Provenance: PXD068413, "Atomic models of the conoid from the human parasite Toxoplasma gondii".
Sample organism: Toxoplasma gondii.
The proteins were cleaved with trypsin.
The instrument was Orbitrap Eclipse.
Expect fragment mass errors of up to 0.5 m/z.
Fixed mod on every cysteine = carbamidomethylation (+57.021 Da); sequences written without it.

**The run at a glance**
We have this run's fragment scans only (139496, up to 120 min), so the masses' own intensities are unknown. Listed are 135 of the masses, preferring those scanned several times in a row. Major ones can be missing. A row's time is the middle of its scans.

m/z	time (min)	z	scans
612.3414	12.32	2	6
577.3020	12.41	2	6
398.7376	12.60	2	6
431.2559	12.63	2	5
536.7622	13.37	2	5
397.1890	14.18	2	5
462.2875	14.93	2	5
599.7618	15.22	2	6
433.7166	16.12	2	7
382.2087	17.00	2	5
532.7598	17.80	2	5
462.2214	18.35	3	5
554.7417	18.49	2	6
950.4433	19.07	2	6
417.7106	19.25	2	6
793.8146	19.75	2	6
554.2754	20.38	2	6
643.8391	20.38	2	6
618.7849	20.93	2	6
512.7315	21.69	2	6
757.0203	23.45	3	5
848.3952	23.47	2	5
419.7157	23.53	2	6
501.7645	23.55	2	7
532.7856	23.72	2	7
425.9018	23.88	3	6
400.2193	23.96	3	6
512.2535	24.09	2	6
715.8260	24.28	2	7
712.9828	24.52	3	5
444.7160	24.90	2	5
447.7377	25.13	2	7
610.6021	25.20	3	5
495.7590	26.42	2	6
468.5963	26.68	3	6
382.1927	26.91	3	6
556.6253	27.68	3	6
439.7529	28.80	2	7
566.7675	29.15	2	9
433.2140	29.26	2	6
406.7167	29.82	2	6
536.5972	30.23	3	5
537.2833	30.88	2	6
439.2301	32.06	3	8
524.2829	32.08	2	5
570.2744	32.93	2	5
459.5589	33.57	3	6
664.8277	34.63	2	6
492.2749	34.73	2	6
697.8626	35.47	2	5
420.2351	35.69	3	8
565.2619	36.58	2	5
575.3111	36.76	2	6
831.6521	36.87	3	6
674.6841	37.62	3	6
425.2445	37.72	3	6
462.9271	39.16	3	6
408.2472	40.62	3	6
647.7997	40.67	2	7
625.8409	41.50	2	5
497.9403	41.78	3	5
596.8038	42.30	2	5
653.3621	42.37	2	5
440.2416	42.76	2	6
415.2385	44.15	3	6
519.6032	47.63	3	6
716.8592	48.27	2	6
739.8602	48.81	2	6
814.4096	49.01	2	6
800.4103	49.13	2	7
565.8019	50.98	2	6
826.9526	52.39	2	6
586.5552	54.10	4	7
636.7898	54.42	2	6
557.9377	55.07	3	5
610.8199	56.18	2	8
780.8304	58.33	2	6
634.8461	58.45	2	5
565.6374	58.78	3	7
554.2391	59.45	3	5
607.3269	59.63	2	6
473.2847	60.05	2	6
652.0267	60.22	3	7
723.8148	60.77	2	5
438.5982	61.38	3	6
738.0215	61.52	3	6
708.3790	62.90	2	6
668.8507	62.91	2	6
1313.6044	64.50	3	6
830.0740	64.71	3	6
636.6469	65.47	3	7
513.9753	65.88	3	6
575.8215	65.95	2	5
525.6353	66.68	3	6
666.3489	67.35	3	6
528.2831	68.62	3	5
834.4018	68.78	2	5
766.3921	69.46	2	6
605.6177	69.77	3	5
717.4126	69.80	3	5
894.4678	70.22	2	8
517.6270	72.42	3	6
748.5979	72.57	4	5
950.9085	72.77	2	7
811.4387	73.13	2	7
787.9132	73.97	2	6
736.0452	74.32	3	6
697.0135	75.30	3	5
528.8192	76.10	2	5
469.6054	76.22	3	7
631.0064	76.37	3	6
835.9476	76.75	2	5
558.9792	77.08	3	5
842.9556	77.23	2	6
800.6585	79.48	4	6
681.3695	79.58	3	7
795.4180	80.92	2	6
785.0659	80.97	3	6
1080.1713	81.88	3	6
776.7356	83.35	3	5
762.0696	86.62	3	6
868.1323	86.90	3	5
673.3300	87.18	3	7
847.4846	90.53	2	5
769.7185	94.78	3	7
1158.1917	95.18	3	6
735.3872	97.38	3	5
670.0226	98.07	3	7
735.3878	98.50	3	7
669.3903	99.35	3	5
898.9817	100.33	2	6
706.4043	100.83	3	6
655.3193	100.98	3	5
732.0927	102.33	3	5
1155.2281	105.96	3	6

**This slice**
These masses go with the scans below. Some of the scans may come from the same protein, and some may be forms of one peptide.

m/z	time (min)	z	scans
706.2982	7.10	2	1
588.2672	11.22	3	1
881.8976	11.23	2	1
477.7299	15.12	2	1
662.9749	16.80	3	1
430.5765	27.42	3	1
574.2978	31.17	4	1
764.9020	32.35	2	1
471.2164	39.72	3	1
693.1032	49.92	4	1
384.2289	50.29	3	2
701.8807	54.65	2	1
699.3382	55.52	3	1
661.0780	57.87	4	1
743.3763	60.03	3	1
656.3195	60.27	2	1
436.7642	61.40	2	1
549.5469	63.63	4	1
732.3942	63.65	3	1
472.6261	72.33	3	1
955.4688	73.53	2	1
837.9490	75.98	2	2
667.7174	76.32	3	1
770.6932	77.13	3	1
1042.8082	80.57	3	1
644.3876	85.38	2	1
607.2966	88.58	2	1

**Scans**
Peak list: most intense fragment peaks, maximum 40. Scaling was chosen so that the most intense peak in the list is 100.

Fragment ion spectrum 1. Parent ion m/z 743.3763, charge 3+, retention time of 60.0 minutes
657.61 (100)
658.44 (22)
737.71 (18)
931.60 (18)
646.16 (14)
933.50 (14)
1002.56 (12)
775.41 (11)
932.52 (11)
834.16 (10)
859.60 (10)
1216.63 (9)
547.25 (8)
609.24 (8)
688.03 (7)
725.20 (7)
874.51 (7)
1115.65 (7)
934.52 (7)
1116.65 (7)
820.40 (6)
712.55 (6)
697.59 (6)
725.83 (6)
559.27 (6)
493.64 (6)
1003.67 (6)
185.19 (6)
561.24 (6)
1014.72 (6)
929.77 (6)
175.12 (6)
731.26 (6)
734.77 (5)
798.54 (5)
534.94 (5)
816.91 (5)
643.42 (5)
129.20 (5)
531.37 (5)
Suggested sequence: SKDVEGQQLQLAGVEDEINR
Confidence: firm
Other contenders: none in contention
Annotation: 175.12 -> y1, 531.37 -> y4, 775.41 -> y6, 874.51 -> y7, 931.60 -> y8, 1002.56 -> y9, 1115.65 -> y10, 559.27 -> b5, 737.71 -> parent-H2O+++, 932.52 -> y8 isotope, 1003.67 -> y9 isotope

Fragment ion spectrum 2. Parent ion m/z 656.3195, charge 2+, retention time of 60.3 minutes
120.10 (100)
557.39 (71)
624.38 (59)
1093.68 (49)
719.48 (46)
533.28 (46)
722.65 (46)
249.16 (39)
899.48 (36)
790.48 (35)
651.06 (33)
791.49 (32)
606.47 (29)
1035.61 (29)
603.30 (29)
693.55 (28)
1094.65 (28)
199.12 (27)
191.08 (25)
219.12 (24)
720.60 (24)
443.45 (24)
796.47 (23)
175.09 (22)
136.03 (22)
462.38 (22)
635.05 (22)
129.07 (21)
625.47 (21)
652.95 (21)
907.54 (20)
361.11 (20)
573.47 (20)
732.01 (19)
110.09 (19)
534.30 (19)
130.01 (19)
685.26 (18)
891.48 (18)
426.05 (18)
Suggested sequence: FASDTAWASLSR
Confidence: firm
Other contenders: none in contention
Annotation: 175.09 -> y1, 462.38 -> y4, 533.28 -> y5, 719.48 -> y6, 790.48 -> y7, 891.48 -> y8, 1093.68 -> y10, 219.12 -> b2, 191.08 -> a2, 534.30 -> y5 isotope, 720.60 -> y6 isotope, 1094.65 -> y10 isotope

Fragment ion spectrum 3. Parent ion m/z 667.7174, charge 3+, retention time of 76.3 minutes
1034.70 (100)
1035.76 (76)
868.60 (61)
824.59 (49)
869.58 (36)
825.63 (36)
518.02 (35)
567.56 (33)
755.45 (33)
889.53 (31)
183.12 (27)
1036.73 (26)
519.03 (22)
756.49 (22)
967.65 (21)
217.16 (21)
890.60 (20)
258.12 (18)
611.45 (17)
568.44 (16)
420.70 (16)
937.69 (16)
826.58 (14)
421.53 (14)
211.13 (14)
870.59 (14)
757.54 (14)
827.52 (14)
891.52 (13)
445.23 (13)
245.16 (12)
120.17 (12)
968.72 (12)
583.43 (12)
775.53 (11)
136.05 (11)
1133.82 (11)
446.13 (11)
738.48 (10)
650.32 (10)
Suggested sequence: SGLASKPNIVPISAFSTALK
Confidence: good
Other contenders: none in contention
Annotation: 824.59 -> y8, 937.69 -> y9, 1034.70 -> y10, 518.02 -> y10++, 1133.82 -> y11, 567.56 -> y11++, 258.12 -> b3, 755.45 -> b8, 868.60 -> b9, 967.65 -> b10, 738.48 -> b8-NH3, 120.17 -> Imm-F, 869.58 -> b9 isotope, 968.72 -> b10 isotope, 1035.76 -> y10 isotope

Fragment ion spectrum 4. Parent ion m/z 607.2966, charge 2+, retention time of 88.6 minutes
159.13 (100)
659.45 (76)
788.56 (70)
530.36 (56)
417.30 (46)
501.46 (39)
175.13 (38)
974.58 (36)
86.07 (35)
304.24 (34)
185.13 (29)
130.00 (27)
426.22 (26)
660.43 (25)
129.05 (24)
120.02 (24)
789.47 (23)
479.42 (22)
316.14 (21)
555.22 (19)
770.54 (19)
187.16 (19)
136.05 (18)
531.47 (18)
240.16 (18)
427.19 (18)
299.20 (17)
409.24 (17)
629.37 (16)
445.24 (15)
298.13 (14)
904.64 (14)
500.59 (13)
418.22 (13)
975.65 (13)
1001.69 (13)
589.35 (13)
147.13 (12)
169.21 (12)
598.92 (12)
Suggested sequence: [Gln->pyro-Glu]-QQWEELLER
Confidence: firm
Other contenders: none in contention
Annotation: 175.13 -> y1, 304.24 -> y2, 417.30 -> y3, 530.36 -> y4, 659.45 -> y5, 788.56 -> y6, 974.58 -> y7, 240.16 -> b2, 426.22 -> b3, 555.22 -> b4, 770.54 -> y6-H2O, 409.24 -> b3-NH3, 86.07 -> Imm-L/I, 159.13 -> Imm-W, 418.22 -> y3 isotope, 531.47 -> y4 isotope, 660.43 -> y5 isotope, 789.47 -> y6 isotope, 975.65 -> y7 isotope

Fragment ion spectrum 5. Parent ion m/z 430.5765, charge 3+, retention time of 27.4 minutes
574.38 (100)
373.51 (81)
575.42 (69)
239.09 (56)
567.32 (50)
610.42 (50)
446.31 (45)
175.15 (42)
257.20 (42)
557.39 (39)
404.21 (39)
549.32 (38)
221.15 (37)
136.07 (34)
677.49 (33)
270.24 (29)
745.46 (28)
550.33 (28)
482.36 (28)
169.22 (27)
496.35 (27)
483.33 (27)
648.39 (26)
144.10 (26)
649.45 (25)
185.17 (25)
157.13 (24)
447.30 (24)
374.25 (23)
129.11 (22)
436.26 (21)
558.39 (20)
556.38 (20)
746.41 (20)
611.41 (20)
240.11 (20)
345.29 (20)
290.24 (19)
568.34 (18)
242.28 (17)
Suggested sequence: unidentified

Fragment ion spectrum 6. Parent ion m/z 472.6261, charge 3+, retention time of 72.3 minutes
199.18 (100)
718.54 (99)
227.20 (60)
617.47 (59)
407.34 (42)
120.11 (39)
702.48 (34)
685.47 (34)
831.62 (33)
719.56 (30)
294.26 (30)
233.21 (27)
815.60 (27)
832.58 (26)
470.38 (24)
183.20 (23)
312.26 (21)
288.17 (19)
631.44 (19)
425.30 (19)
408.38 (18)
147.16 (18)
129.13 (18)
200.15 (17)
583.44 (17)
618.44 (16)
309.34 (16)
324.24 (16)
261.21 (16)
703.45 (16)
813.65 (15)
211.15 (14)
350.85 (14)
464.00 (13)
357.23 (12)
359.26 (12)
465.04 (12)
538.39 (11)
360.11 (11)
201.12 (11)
Suggested sequence: QVFLILANELKK
Confidence: good
Other contenders: none in contention
Annotation: 147.16 -> y1, 631.44 -> y5, 702.48 -> y6, 815.60 -> y7, 129.13 -> y1-H2O, 211.15 -> b2-NH3, 357.23 -> b3-H2O, 470.38 -> b4-H2O, 583.44 -> b5-H2O, 120.11 -> Imm-F, 703.45 -> y6 isotope

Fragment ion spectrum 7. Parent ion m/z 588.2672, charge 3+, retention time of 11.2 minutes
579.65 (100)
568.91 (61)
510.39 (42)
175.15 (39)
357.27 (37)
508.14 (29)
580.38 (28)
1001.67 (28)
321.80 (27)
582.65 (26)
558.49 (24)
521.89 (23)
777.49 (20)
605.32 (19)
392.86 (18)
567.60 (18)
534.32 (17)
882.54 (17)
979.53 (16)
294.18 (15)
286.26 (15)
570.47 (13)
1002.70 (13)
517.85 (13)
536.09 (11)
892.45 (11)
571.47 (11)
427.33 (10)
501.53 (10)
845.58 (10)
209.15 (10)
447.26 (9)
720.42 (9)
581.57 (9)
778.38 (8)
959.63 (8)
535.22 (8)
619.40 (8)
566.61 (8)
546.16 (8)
Suggested sequence: HAPHAGAAASN[Deamidated]GDASGAGSR
Confidence: good
Other contenders: none in contention
Annotation: 175.15 -> y1, 447.26 -> y5, 534.32 -> y6, 605.32 -> y7, 720.42 -> y8, 777.49 -> y9, 892.45 -> y10, 979.53 -> y11, 209.15 -> b2, 286.26 -> b6++, 321.80 -> b7++, 357.27 -> b8++, 392.86 -> b9++, 579.65 -> b13++, 501.53 -> b18+++, 427.33 -> b10-H2O++, 582.65 -> parent-H2O+++, 778.38 -> y9 isotope

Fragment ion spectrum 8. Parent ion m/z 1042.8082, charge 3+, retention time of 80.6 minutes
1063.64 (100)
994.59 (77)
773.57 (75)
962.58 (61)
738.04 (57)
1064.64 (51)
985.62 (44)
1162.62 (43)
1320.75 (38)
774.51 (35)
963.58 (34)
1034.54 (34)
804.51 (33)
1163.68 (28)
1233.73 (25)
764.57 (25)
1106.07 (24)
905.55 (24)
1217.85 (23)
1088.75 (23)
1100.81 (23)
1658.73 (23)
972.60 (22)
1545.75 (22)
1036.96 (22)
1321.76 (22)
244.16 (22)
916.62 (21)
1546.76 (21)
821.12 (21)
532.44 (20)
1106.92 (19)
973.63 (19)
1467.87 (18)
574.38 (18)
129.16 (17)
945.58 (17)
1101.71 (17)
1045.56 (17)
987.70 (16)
Suggested sequence: DGAVDDSRGVEDEEALFSAVTGTGGYSQHR with an M+1 precursor
Confidence: good
Other contenders: none in contention
Annotation: 804.51 -> y7, 905.55 -> y8, 962.58 -> y9, 1063.64 -> y10, 532.44 -> y10++, 1162.62 -> y11, 1233.73 -> y12, 1320.75 -> y13, 1467.87 -> y14, 985.62 -> y28+++, 244.16 -> b3, 972.60 -> b10, 738.04 -> b14++, 1545.75 -> b15, 773.57 -> b15++, 1658.73 -> b16, 945.58 -> y9-NH3, 1045.56 -> y10-H2O, 764.57 -> b15-H2O++, 821.12 -> b16-H2O++, 1036.96 -> parent-H2O+++, 963.58 -> y9 isotope, 1064.64 -> y10 isotope, 1163.68 -> y11 isotope, 1321.76 -> y13 isotope, 1546.76 -> b15 isotope

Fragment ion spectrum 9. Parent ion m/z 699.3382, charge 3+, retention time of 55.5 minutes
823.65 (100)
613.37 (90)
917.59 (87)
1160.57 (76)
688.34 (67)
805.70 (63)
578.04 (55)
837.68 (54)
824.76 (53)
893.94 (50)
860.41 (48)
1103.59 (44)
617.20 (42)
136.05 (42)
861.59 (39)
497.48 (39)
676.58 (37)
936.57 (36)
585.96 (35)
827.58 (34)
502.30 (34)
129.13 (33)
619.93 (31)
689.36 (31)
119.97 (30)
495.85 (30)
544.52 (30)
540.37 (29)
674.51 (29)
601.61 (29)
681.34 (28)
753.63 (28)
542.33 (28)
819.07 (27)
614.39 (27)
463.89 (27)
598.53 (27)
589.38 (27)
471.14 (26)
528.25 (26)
Suggested sequence: HYQIAPLIGGEGGDADTPER
Confidence: firm
Other contenders: none in contention
Annotation: 502.30 -> y4, 617.20 -> y5, 688.34 -> y6, 860.41 -> y8, 917.59 -> y9, 1103.59 -> y11, 1160.57 -> y12, 542.33 -> b4, 613.37 -> b5, 936.57 -> b8, 497.48 -> b9++, 136.05 -> Imm-Y, 614.39 -> b5 isotope, 689.36 -> y6 isotope

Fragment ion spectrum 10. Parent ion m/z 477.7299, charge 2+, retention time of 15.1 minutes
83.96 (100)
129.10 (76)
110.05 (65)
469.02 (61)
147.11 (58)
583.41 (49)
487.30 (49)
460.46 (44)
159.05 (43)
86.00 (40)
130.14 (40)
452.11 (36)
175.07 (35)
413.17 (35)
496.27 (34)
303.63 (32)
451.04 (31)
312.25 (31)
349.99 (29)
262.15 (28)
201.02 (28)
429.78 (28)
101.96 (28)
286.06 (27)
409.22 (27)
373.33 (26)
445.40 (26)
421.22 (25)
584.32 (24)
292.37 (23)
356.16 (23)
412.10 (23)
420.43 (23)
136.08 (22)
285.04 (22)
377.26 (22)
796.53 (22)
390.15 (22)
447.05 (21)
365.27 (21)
Suggested sequence: TGNVSSFDK
Confidence: firm
Other contenders: none in contention
Annotation: 147.11 -> y1, 262.15 -> y2, 409.22 -> y3, 496.27 -> y4, 583.41 -> y5, 292.37 -> y5++, 796.53 -> y7, 159.05 -> b2, 129.10 -> y1-H2O, 469.02 -> parent-H2O++, 584.32 -> y5 isotope

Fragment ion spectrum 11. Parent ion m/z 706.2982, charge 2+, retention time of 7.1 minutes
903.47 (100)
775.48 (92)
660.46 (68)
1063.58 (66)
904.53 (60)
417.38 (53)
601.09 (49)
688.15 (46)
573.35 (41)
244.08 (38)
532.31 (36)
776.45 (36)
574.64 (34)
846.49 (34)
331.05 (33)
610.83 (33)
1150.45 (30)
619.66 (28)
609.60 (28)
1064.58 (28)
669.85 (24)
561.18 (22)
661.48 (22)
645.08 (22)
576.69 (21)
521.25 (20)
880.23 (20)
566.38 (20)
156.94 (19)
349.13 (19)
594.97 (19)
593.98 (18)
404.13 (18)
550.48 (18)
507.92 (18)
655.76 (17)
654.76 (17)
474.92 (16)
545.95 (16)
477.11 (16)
Suggested sequence: SSSSCGADSGVGGGAR
Confidence: firm
Other contenders: none in contention
Annotation: 417.38 -> y5, 573.35 -> y7, 660.46 -> y8, 331.05 -> y8++, 775.48 -> y9, 846.49 -> y10, 903.47 -> y11, 1063.58 -> y12, 532.31 -> y12++, 1150.45 -> y13, 619.66 -> y14++, 349.13 -> b4, 566.38 -> b6, 661.48 -> y8 isotope, 776.45 -> y9 isotope, 904.53 -> y11 isotope, 1064.58 -> y12 isotope

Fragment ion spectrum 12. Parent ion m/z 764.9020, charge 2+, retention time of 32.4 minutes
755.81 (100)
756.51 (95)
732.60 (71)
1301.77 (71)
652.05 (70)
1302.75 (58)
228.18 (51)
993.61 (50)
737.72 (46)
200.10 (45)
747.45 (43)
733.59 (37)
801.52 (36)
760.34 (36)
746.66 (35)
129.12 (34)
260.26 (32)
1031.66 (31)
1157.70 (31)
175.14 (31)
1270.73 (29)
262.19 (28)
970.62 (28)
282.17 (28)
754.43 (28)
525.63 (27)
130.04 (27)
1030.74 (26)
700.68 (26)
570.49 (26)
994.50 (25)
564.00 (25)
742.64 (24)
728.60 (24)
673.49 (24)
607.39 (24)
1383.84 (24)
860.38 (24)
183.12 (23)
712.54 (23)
Suggested sequence: QVAAETQQLDAQVK
Confidence: good
Other contenders: none in contention
Annotation: 673.49 -> y6, 801.52 -> y7, 1030.74 -> y9, 1301.77 -> y12, 228.18 -> b2, 728.60 -> b7, 129.12 -> y1-H2O, 1383.84 -> y13-NH3, 282.17 -> b3-NH3, 200.10 -> a2, 755.81 -> parent-H2O++, 1302.75 -> y12 isotope

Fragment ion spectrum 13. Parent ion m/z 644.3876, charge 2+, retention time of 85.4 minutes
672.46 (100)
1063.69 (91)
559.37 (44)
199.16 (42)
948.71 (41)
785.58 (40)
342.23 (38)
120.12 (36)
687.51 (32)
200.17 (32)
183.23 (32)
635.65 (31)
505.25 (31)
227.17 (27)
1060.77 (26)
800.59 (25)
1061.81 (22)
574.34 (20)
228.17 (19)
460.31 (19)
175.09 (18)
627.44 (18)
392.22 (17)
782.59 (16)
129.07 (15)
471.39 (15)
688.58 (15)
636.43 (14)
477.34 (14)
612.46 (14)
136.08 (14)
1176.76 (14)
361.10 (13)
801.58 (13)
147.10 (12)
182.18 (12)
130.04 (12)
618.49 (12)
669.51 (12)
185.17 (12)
Relative to scan 6, this peptide measures about 128.10 Da lighter. Shared peaks include scan 6's y1. Shifted by that mass: scan 6's y6 to 574.34 (y5 here), y7 to 687.51 (y6 here).
Suggested sequence: QVFLILANELK
Confidence: firm
Other contenders: none in contention
Annotation: 147.10 -> y1, 574.34 -> y5, 687.51 -> y6, 800.59 -> y7, 1060.77 -> y9, 228.17 -> b2, 785.58 -> b7, 669.51 -> y6-H2O, 782.59 -> y7-H2O, 471.39 -> b4-NH3, 460.31 -> a4, 635.65 -> parent-H2O++, 120.12 -> Imm-F, 688.58 -> y6 isotope, 801.58 -> y7 isotope, 1061.81 -> y9 isotope

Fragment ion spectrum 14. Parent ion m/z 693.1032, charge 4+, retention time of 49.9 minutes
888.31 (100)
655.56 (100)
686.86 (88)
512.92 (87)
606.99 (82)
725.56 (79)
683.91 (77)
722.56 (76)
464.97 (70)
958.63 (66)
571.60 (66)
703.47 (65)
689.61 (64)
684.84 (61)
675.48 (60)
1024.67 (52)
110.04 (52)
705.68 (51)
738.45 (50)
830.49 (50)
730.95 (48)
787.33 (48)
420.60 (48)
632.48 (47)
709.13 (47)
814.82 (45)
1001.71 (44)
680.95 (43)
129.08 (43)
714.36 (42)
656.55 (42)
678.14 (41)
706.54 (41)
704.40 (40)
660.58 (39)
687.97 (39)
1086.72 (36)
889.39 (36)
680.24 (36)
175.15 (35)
Suggested sequence: KGFQFNPHANAFTPSTPSHATAATLR
Confidence: good
Other contenders: none in contention
Annotation: 175.15 -> y1, 632.48 -> y6, 703.47 -> y7, 1024.67 -> y10, 655.56 -> y13++, 722.56 -> b6, 571.60 -> b10++, 730.95 -> b13++, 606.99 -> b11++ or y12++, 110.04 -> Imm-H

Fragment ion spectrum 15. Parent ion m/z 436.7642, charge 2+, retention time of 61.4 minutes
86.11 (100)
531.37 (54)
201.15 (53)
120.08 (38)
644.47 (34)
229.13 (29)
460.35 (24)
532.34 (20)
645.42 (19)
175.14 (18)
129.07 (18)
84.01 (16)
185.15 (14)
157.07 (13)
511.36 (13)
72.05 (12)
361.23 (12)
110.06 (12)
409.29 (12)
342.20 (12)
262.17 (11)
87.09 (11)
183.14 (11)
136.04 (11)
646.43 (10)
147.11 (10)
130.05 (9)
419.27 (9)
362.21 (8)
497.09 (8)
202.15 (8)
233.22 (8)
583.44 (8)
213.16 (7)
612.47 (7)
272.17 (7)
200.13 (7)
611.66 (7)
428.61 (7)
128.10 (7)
Suggested sequence: DLLAVVSR
Confidence: firm
Other contenders: none in contention
Annotation: 175.14 -> y1, 262.17 -> y2, 361.23 -> y3, 460.35 -> y4, 531.37 -> y5, 644.47 -> y6, 229.13 -> b2, 342.20 -> b3, 157.07 -> y1-H2O, 201.15 -> a2, 583.44 -> a6, 72.05 -> Imm-V, 86.11 -> Imm-L/I, 532.34 -> y5 isotope, 645.42 -> y6 isotope

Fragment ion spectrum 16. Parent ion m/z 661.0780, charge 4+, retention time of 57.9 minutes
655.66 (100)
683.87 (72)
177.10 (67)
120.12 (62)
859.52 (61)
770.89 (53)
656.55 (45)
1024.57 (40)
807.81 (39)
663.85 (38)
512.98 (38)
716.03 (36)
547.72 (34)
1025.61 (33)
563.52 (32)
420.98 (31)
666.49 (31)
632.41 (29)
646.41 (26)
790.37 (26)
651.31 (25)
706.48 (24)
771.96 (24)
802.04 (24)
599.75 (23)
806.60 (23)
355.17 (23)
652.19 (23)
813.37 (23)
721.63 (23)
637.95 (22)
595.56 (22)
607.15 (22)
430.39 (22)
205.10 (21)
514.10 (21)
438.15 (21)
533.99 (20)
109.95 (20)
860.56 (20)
Against scan 14, this peptide measures about 128.10 Da lighter. Shared peaks include scan 14's y6, y10 and y13++.
Suggested sequence: GFQFNPHANAFTPSTPSHATAATLR
Confidence: good
Other contenders: none in contention
Annotation: 632.41 -> y6, 420.98 -> y8++, 1024.57 -> y10, 512.98 -> y10++, 563.52 -> y11++, 607.15 -> y12++, 655.66 -> y13++, 651.31 -> y19+++, 721.63 -> y21+++, 813.37 -> y23+++, 205.10 -> b2, 646.41 -> y13-H2O++, 177.10 -> a2, 109.95 -> Imm-H, 120.12 -> Imm-F, 1025.61 -> y10 isotope

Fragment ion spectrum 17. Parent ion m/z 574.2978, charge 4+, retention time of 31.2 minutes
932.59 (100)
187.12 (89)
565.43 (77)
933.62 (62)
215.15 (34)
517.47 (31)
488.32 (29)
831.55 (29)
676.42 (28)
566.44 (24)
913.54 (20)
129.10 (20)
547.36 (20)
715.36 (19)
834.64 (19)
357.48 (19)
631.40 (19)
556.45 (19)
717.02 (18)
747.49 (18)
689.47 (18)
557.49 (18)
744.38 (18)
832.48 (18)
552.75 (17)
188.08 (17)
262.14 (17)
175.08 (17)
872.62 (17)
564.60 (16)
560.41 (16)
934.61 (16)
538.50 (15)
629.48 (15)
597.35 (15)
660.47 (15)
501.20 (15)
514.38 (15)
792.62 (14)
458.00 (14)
Suggested sequence: VHTPALGAAGGAM[Oxidation]GPGVASTPPPHK
Confidence: good
Other contenders: none in contention
Annotation: 834.64 -> y8, 933.62 -> y9, 597.35 -> y20+++, 747.49 -> b8, 932.59 -> b11, 717.02 -> b24+++, 488.32 -> b5-H2O, 676.42 -> y6 or b7, 934.61 -> y9 isotope

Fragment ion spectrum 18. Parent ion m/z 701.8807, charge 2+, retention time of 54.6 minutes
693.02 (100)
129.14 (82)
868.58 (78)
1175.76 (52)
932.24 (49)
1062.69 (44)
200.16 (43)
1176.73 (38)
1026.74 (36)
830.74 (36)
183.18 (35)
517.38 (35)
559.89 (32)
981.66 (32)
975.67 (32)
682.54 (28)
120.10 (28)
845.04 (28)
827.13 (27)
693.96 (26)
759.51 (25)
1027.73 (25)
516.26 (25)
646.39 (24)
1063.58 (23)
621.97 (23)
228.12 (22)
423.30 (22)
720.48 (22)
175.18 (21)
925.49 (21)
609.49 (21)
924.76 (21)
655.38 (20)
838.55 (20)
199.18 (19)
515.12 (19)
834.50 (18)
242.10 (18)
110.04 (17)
Suggested sequence: QVLSSEIETLQR
Confidence: firm
Other contenders: none in contention
Annotation: 175.18 -> y1, 517.38 -> y4, 646.39 -> y5, 759.51 -> y6, 975.67 -> y8, 1062.69 -> y9, 1175.76 -> y10, 228.12 -> b2, 868.58 -> b8-H2O, 200.16 -> a2, 693.02 -> parent-H2O++, 1063.58 -> y9 isotope, 1176.73 -> y10 isotope

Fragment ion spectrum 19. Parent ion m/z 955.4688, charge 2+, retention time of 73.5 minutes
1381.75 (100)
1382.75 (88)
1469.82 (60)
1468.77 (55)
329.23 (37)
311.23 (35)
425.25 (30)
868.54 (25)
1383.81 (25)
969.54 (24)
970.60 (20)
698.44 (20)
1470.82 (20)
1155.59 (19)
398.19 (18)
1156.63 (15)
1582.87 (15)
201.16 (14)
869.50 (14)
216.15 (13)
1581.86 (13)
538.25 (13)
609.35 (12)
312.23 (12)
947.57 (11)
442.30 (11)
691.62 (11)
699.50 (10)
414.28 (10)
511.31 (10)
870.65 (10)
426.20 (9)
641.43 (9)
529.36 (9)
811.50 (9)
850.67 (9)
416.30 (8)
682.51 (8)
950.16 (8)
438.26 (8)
Suggested sequence: LSQISPEWTGLGTDSYR
Confidence: firm
Other contenders: none in contention
Annotation: 425.25 -> y3, 641.43 -> y5, 698.44 -> y6, 811.50 -> y7, 868.54 -> y8, 969.54 -> y9, 1155.59 -> y10, 1381.75 -> y12, 691.62 -> y12++, 1468.77 -> y13, 1581.86 -> y14, 201.16 -> b2, 329.23 -> b3, 442.30 -> b4, 529.36 -> b5, 682.51 -> y12-H2O++, 311.23 -> b3-H2O, 511.31 -> b5-H2O, 609.35 -> b6-NH3, 414.28 -> a4, 426.20 -> y3 isotope, 699.50 -> y6 isotope, 869.50 -> y8 isotope, 1156.63 -> y10 isotope, 1382.75 -> y12 isotope, 1469.82 -> y13 isotope, 1582.87 -> y14 isotope

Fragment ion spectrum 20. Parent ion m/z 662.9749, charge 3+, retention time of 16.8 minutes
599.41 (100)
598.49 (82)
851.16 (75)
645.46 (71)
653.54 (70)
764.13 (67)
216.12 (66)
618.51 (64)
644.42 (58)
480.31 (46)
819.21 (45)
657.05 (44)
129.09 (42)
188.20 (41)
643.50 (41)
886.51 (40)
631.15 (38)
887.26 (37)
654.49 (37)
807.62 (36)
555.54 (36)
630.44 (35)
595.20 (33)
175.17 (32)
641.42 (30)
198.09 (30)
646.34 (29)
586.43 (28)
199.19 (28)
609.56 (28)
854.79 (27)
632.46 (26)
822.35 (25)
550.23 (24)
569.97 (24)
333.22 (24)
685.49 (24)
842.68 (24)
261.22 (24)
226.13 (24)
Suggested sequence: NTASSGSFPHVM[Oxidation]ASGAHANK
Confidence: good
Other contenders: none in contention
Annotation: 261.22 -> y2, 569.97 -> y11++, 618.51 -> y12++, 764.13 -> y15++, 807.62 -> y16++, 851.16 -> y17++, 886.51 -> y18++, 216.12 -> b2, 129.09 -> y1-H2O, 609.56 -> y12-H2O++, 854.79 -> b18-H2O++, 188.20 -> a2, 657.05 -> parent-H2O+++

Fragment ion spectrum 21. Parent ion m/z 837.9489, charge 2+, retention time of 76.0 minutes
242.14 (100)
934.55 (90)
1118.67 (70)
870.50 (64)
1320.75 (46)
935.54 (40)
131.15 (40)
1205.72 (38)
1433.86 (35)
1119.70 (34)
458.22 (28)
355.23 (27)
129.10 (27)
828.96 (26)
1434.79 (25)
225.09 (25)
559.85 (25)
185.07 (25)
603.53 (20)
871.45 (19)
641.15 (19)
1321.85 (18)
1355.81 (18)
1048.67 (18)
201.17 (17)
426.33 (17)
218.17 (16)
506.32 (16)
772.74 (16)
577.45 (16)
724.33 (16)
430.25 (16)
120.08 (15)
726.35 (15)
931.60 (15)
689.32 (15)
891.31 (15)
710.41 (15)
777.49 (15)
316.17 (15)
Suggested sequence: LAAPSSTLPLFASPM[Oxidation]R
Confidence: good
Other contenders: none in contention
Annotation: 506.32 -> y4, 577.45 -> y5, 724.33 -> y6, 934.55 -> y8, 710.41 -> y13++, 185.07 -> b2, 828.96 -> parent-H2O++, 120.08 -> Imm-F, 935.54 -> y8 isotope

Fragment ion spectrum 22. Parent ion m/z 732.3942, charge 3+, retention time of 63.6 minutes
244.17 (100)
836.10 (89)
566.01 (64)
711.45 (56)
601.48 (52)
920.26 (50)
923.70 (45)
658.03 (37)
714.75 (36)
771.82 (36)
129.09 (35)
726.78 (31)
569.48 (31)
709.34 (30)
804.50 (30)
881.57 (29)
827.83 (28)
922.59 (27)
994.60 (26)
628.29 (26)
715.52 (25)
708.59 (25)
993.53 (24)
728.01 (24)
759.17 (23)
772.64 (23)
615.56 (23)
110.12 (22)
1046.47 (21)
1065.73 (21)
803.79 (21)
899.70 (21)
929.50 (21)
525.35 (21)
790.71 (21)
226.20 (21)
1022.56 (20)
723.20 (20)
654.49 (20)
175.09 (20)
Suggested sequence: APAM[Oxidation]HELGGIHALNLEPALPK
Confidence: firm
Other contenders: none in contention
Annotation: 244.17 -> y2, 525.35 -> y5, 654.49 -> y6, 881.57 -> y8, 994.60 -> y9, 1065.73 -> y10, 993.53 -> b10, 566.01 -> b11++, 601.48 -> b12++, 658.03 -> b13++, 714.75 -> b14++, 836.10 -> b16++, 920.26 -> b18++, 129.09 -> y1-H2O, 226.20 -> y2-H2O, 771.82 -> b15++ or y15++, 726.78 -> parent-H2O+++, 110.12 -> Imm-H

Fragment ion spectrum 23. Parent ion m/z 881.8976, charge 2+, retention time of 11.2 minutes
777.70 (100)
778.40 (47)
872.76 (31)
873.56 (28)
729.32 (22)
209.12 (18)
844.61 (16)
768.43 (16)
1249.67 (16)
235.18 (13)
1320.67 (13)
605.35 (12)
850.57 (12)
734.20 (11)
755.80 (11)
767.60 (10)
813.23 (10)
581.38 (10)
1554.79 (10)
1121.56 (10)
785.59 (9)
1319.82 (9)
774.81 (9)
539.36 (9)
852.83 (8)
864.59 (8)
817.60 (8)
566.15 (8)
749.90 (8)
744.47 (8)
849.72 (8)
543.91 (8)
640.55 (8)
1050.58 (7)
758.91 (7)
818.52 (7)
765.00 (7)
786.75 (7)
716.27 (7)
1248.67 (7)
Suggested sequence: HAPHAGAAASN[Deamidated]GDASGAGSR
Confidence: fair
Other contenders: none in contention
Annotation: 605.35 -> y7, 1050.58 -> y12, 1121.56 -> y13, 1249.67 -> y15, 1320.67 -> y16, 729.32 -> y17++, 1554.79 -> y18, 777.70 -> y18++, 209.12 -> b2, 872.76 -> parent-H2O++

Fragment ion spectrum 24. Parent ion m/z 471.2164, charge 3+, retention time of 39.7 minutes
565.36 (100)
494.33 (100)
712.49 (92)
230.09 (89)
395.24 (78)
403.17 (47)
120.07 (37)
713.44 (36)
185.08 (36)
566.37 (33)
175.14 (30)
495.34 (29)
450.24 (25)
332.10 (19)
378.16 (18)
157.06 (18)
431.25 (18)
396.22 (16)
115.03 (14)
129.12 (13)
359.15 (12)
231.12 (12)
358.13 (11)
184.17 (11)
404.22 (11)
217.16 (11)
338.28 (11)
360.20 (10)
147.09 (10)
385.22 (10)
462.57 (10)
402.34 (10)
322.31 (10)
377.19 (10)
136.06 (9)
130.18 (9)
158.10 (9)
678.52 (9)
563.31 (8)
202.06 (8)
Suggested sequence: no peptide assigned

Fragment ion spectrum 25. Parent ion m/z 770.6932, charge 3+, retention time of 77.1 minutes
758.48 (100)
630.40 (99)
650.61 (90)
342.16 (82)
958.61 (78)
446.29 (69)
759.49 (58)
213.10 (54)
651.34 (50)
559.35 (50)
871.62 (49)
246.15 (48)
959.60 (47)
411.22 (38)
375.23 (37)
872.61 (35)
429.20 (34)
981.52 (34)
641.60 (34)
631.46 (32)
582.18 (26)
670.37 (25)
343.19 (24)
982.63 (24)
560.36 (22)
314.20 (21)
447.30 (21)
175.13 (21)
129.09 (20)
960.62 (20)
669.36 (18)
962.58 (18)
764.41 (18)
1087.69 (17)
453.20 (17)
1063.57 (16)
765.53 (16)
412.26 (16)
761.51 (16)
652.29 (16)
Suggested sequence: GVEDEEALFSAVTGTGGYSQHR
Confidence: tentative
Other contenders: none in contention
Annotation: 175.13 -> y1, 453.20 -> y8++, 962.58 -> y9, 1063.57 -> y10, 582.18 -> y11++, 129.09 -> a2

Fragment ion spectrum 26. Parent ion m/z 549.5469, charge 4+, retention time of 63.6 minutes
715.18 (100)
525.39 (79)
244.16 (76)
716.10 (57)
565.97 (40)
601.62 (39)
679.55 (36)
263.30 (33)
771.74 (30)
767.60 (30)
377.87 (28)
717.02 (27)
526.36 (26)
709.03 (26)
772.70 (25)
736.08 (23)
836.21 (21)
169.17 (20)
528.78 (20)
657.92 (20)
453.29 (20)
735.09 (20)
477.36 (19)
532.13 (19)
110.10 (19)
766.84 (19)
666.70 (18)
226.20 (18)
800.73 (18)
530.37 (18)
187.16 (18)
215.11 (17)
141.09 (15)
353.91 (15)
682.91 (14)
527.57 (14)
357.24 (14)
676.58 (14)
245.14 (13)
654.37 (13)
The same neutral mass as scan 22, at another charge and at about the same time. Shared peaks include that scan's b11++, b12++, b13++, b14++, b16++, y2, y5 and y6.
Suggested sequence: APAM[Oxidation]HELGGIHALNLEPALPK
Confidence: firm
Other contenders: none in contention
Annotation: 244.16 -> y2, 357.24 -> y3, 525.39 -> y5, 654.37 -> y6, 767.60 -> y7, 676.58 -> y19+++, 709.03 -> y20+++, 169.17 -> b2, 565.97 -> b11++, 377.87 -> b11+++, 601.62 -> b12++, 657.92 -> b13++, 715.18 -> b14++, 771.74 -> b15++, 836.21 -> b16++, 226.20 -> y2-H2O, 141.09 -> a2, 110.10 -> Imm-H, 526.36 -> y5 isotope

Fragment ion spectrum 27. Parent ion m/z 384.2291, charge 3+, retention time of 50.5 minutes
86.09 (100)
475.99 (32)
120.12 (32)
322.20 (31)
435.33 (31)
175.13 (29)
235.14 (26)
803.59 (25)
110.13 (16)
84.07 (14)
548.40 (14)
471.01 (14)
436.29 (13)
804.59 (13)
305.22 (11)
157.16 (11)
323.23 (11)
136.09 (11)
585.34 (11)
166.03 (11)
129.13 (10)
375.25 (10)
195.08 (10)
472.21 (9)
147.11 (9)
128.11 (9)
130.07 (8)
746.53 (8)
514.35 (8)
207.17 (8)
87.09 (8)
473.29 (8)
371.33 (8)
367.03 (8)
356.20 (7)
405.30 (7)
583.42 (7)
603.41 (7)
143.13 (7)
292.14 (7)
Suggested sequence: IPHGPTLIFR
Confidence: firm
Other contenders: none in contention
Annotation: 175.13 -> y1, 322.20 -> y2, 435.33 -> y3, 548.40 -> y4, 746.53 -> y6, 803.59 -> y7, 471.01 -> y8++, 405.30 -> b4, 603.41 -> b6, 157.16 -> y1-H2O, 305.22 -> y2-NH3, 585.34 -> b6-H2O, 86.09 -> Imm-L/I, 110.13 -> Imm-H, 120.12 -> Imm-F, 804.59 -> y7 isotope

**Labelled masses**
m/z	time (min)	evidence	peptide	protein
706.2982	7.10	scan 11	SSSSCGADSGVGGGAR	LsmAD domain-containing protein (A0A7J6K3I8)
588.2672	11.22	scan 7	HAPHAGAAASN[Deamidated]GDASGAGSR	LsmAD domain-containing protein (A0A7J6K3I8)
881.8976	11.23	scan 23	HAPHAGAAASN[Deamidated]GDASGAGSR (uncertain)	LsmAD domain-containing protein (A0A7J6K3I8), if the peptide is right
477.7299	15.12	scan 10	TGNVSSFDK	PCI domain-containing protein (A0A125YMP5)
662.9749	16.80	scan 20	NTASSGSFPHVM[Oxidation]ASGAHANK	LsmAD domain-containing protein (A0A7J6K3I8)
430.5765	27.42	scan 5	not assigned	-
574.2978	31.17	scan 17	VHTPALGAAGGAM[Oxidation]GPGVASTPPPHK	LsmAD domain-containing protein (A0A7J6K3I8)
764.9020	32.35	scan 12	QVAAETQQLDAQVK	Kinetochore protein NDC80 (S8F4A9)
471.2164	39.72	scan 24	not assigned	-
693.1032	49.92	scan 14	KGFQFNPHANAFTPSTPSHATAATLR	LsmAD domain-containing protein (A0A7J6K3I8)
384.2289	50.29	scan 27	IPHGPTLIFR	Brix domain-containing protein (S8GJK5)
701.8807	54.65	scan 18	QVLSSEIETLQR	Kinetochore protein NDC80 (S8F4A9)
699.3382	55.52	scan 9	HYQIAPLIGGEGGDADTPER	Brix domain-containing protein (S8GJK5)
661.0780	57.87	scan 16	GFQFNPHANAFTPSTPSHATAATLR	LsmAD domain-containing protein (A0A7J6K3I8)
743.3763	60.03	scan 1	SKDVEGQQLQLAGVEDEINR	Kinetochore protein NDC80 (S8F4A9)
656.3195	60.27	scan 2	FASDTAWASLSR	Kinetochore protein NDC80 (S8F4A9)
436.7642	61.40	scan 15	DLLAVVSR	Kinetochore protein NDC80 (S8F4A9)
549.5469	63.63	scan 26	APAM[Oxidation]HELGGIHALNLEPALPK	LsmAD domain-containing protein (A0A7J6K3I8)
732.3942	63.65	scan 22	APAM[Oxidation]HELGGIHALNLEPALPK	LsmAD domain-containing protein (A0A7J6K3I8)
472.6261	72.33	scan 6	QVFLILANELKK	Eukaryotic translation initiation factor 3 subunit M (A0A125YQV0)
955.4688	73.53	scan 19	LSQISPEWTGLGTDSYR	LsmAD domain-containing protein (A0A7J6K3I8)
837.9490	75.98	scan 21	LAAPSSTLPLFASPM[Oxidation]R	Kinetochore protein NDC80 (S8F4A9)
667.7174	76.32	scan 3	SGLASKPNIVPISAFSTALK	PCI domain-containing protein (A0A125YMP5)
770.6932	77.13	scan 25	GVEDEEALFSAVTGTGGYSQHR (uncertain)	LsmAD domain-containing protein (A0A7J6K3I8), if the peptide is right
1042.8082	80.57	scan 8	DGAVDDSRGVEDEEALFSAVTGTGGYSQHR with an M+1 precursor	LsmAD domain-containing protein (A0A7J6K3I8)
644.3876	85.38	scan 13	QVFLILANELK	Eukaryotic translation initiation factor 3 subunit M (A0A125YQV0)
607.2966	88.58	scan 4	[Gln->pyro-Glu]-QQWEELLER	Eukaryotic translation initiation factor 3 subunit M (A0A125YQV0)

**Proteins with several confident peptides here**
- Scans 1, 2, 12, 15, 18 and 21: 6 peptides of Kinetochore protein NDC80 (TGME49_260420, S8F4A9). These scans cover residues 39-54, 391-404, 431-450, 478-489, 622-633 and 713-720 of its 728 residues.
- Scans 3 and 10: 2 peptides of PCI domain-containing protein (TGME49_264060, A0A125YMP5). These scans cover residues 345-353 and 393-412 of its 465 residues.
- Scans 4, 6 and 13: 3 peptides of Eukaryotic translation initiation factor 3 subunit M (TGME49_217820, A0A125YQV0). These scans cover residues 210-221 and 401-409 of its 463 residues.
- Scans 7, 8, 11, 14, 16, 17, 19, 20, 22 and 26: 9 peptides of LsmAD domain-containing protein (TGRH88_075690, A0A7J6K3I8). These scans cover residues 261-290, 307-322, 327-346, 433-457, 478-498, 591-616, 707-726 and 1083-1099 of its 1532 residues. Scans 23 and 25 may belong here too.
- Scans 9 and 27: 2 peptides of Brix domain-containing protein (TGME49_222000, S8GJK5). These scans cover residues 304-313 and 396-415 of its 517 residues.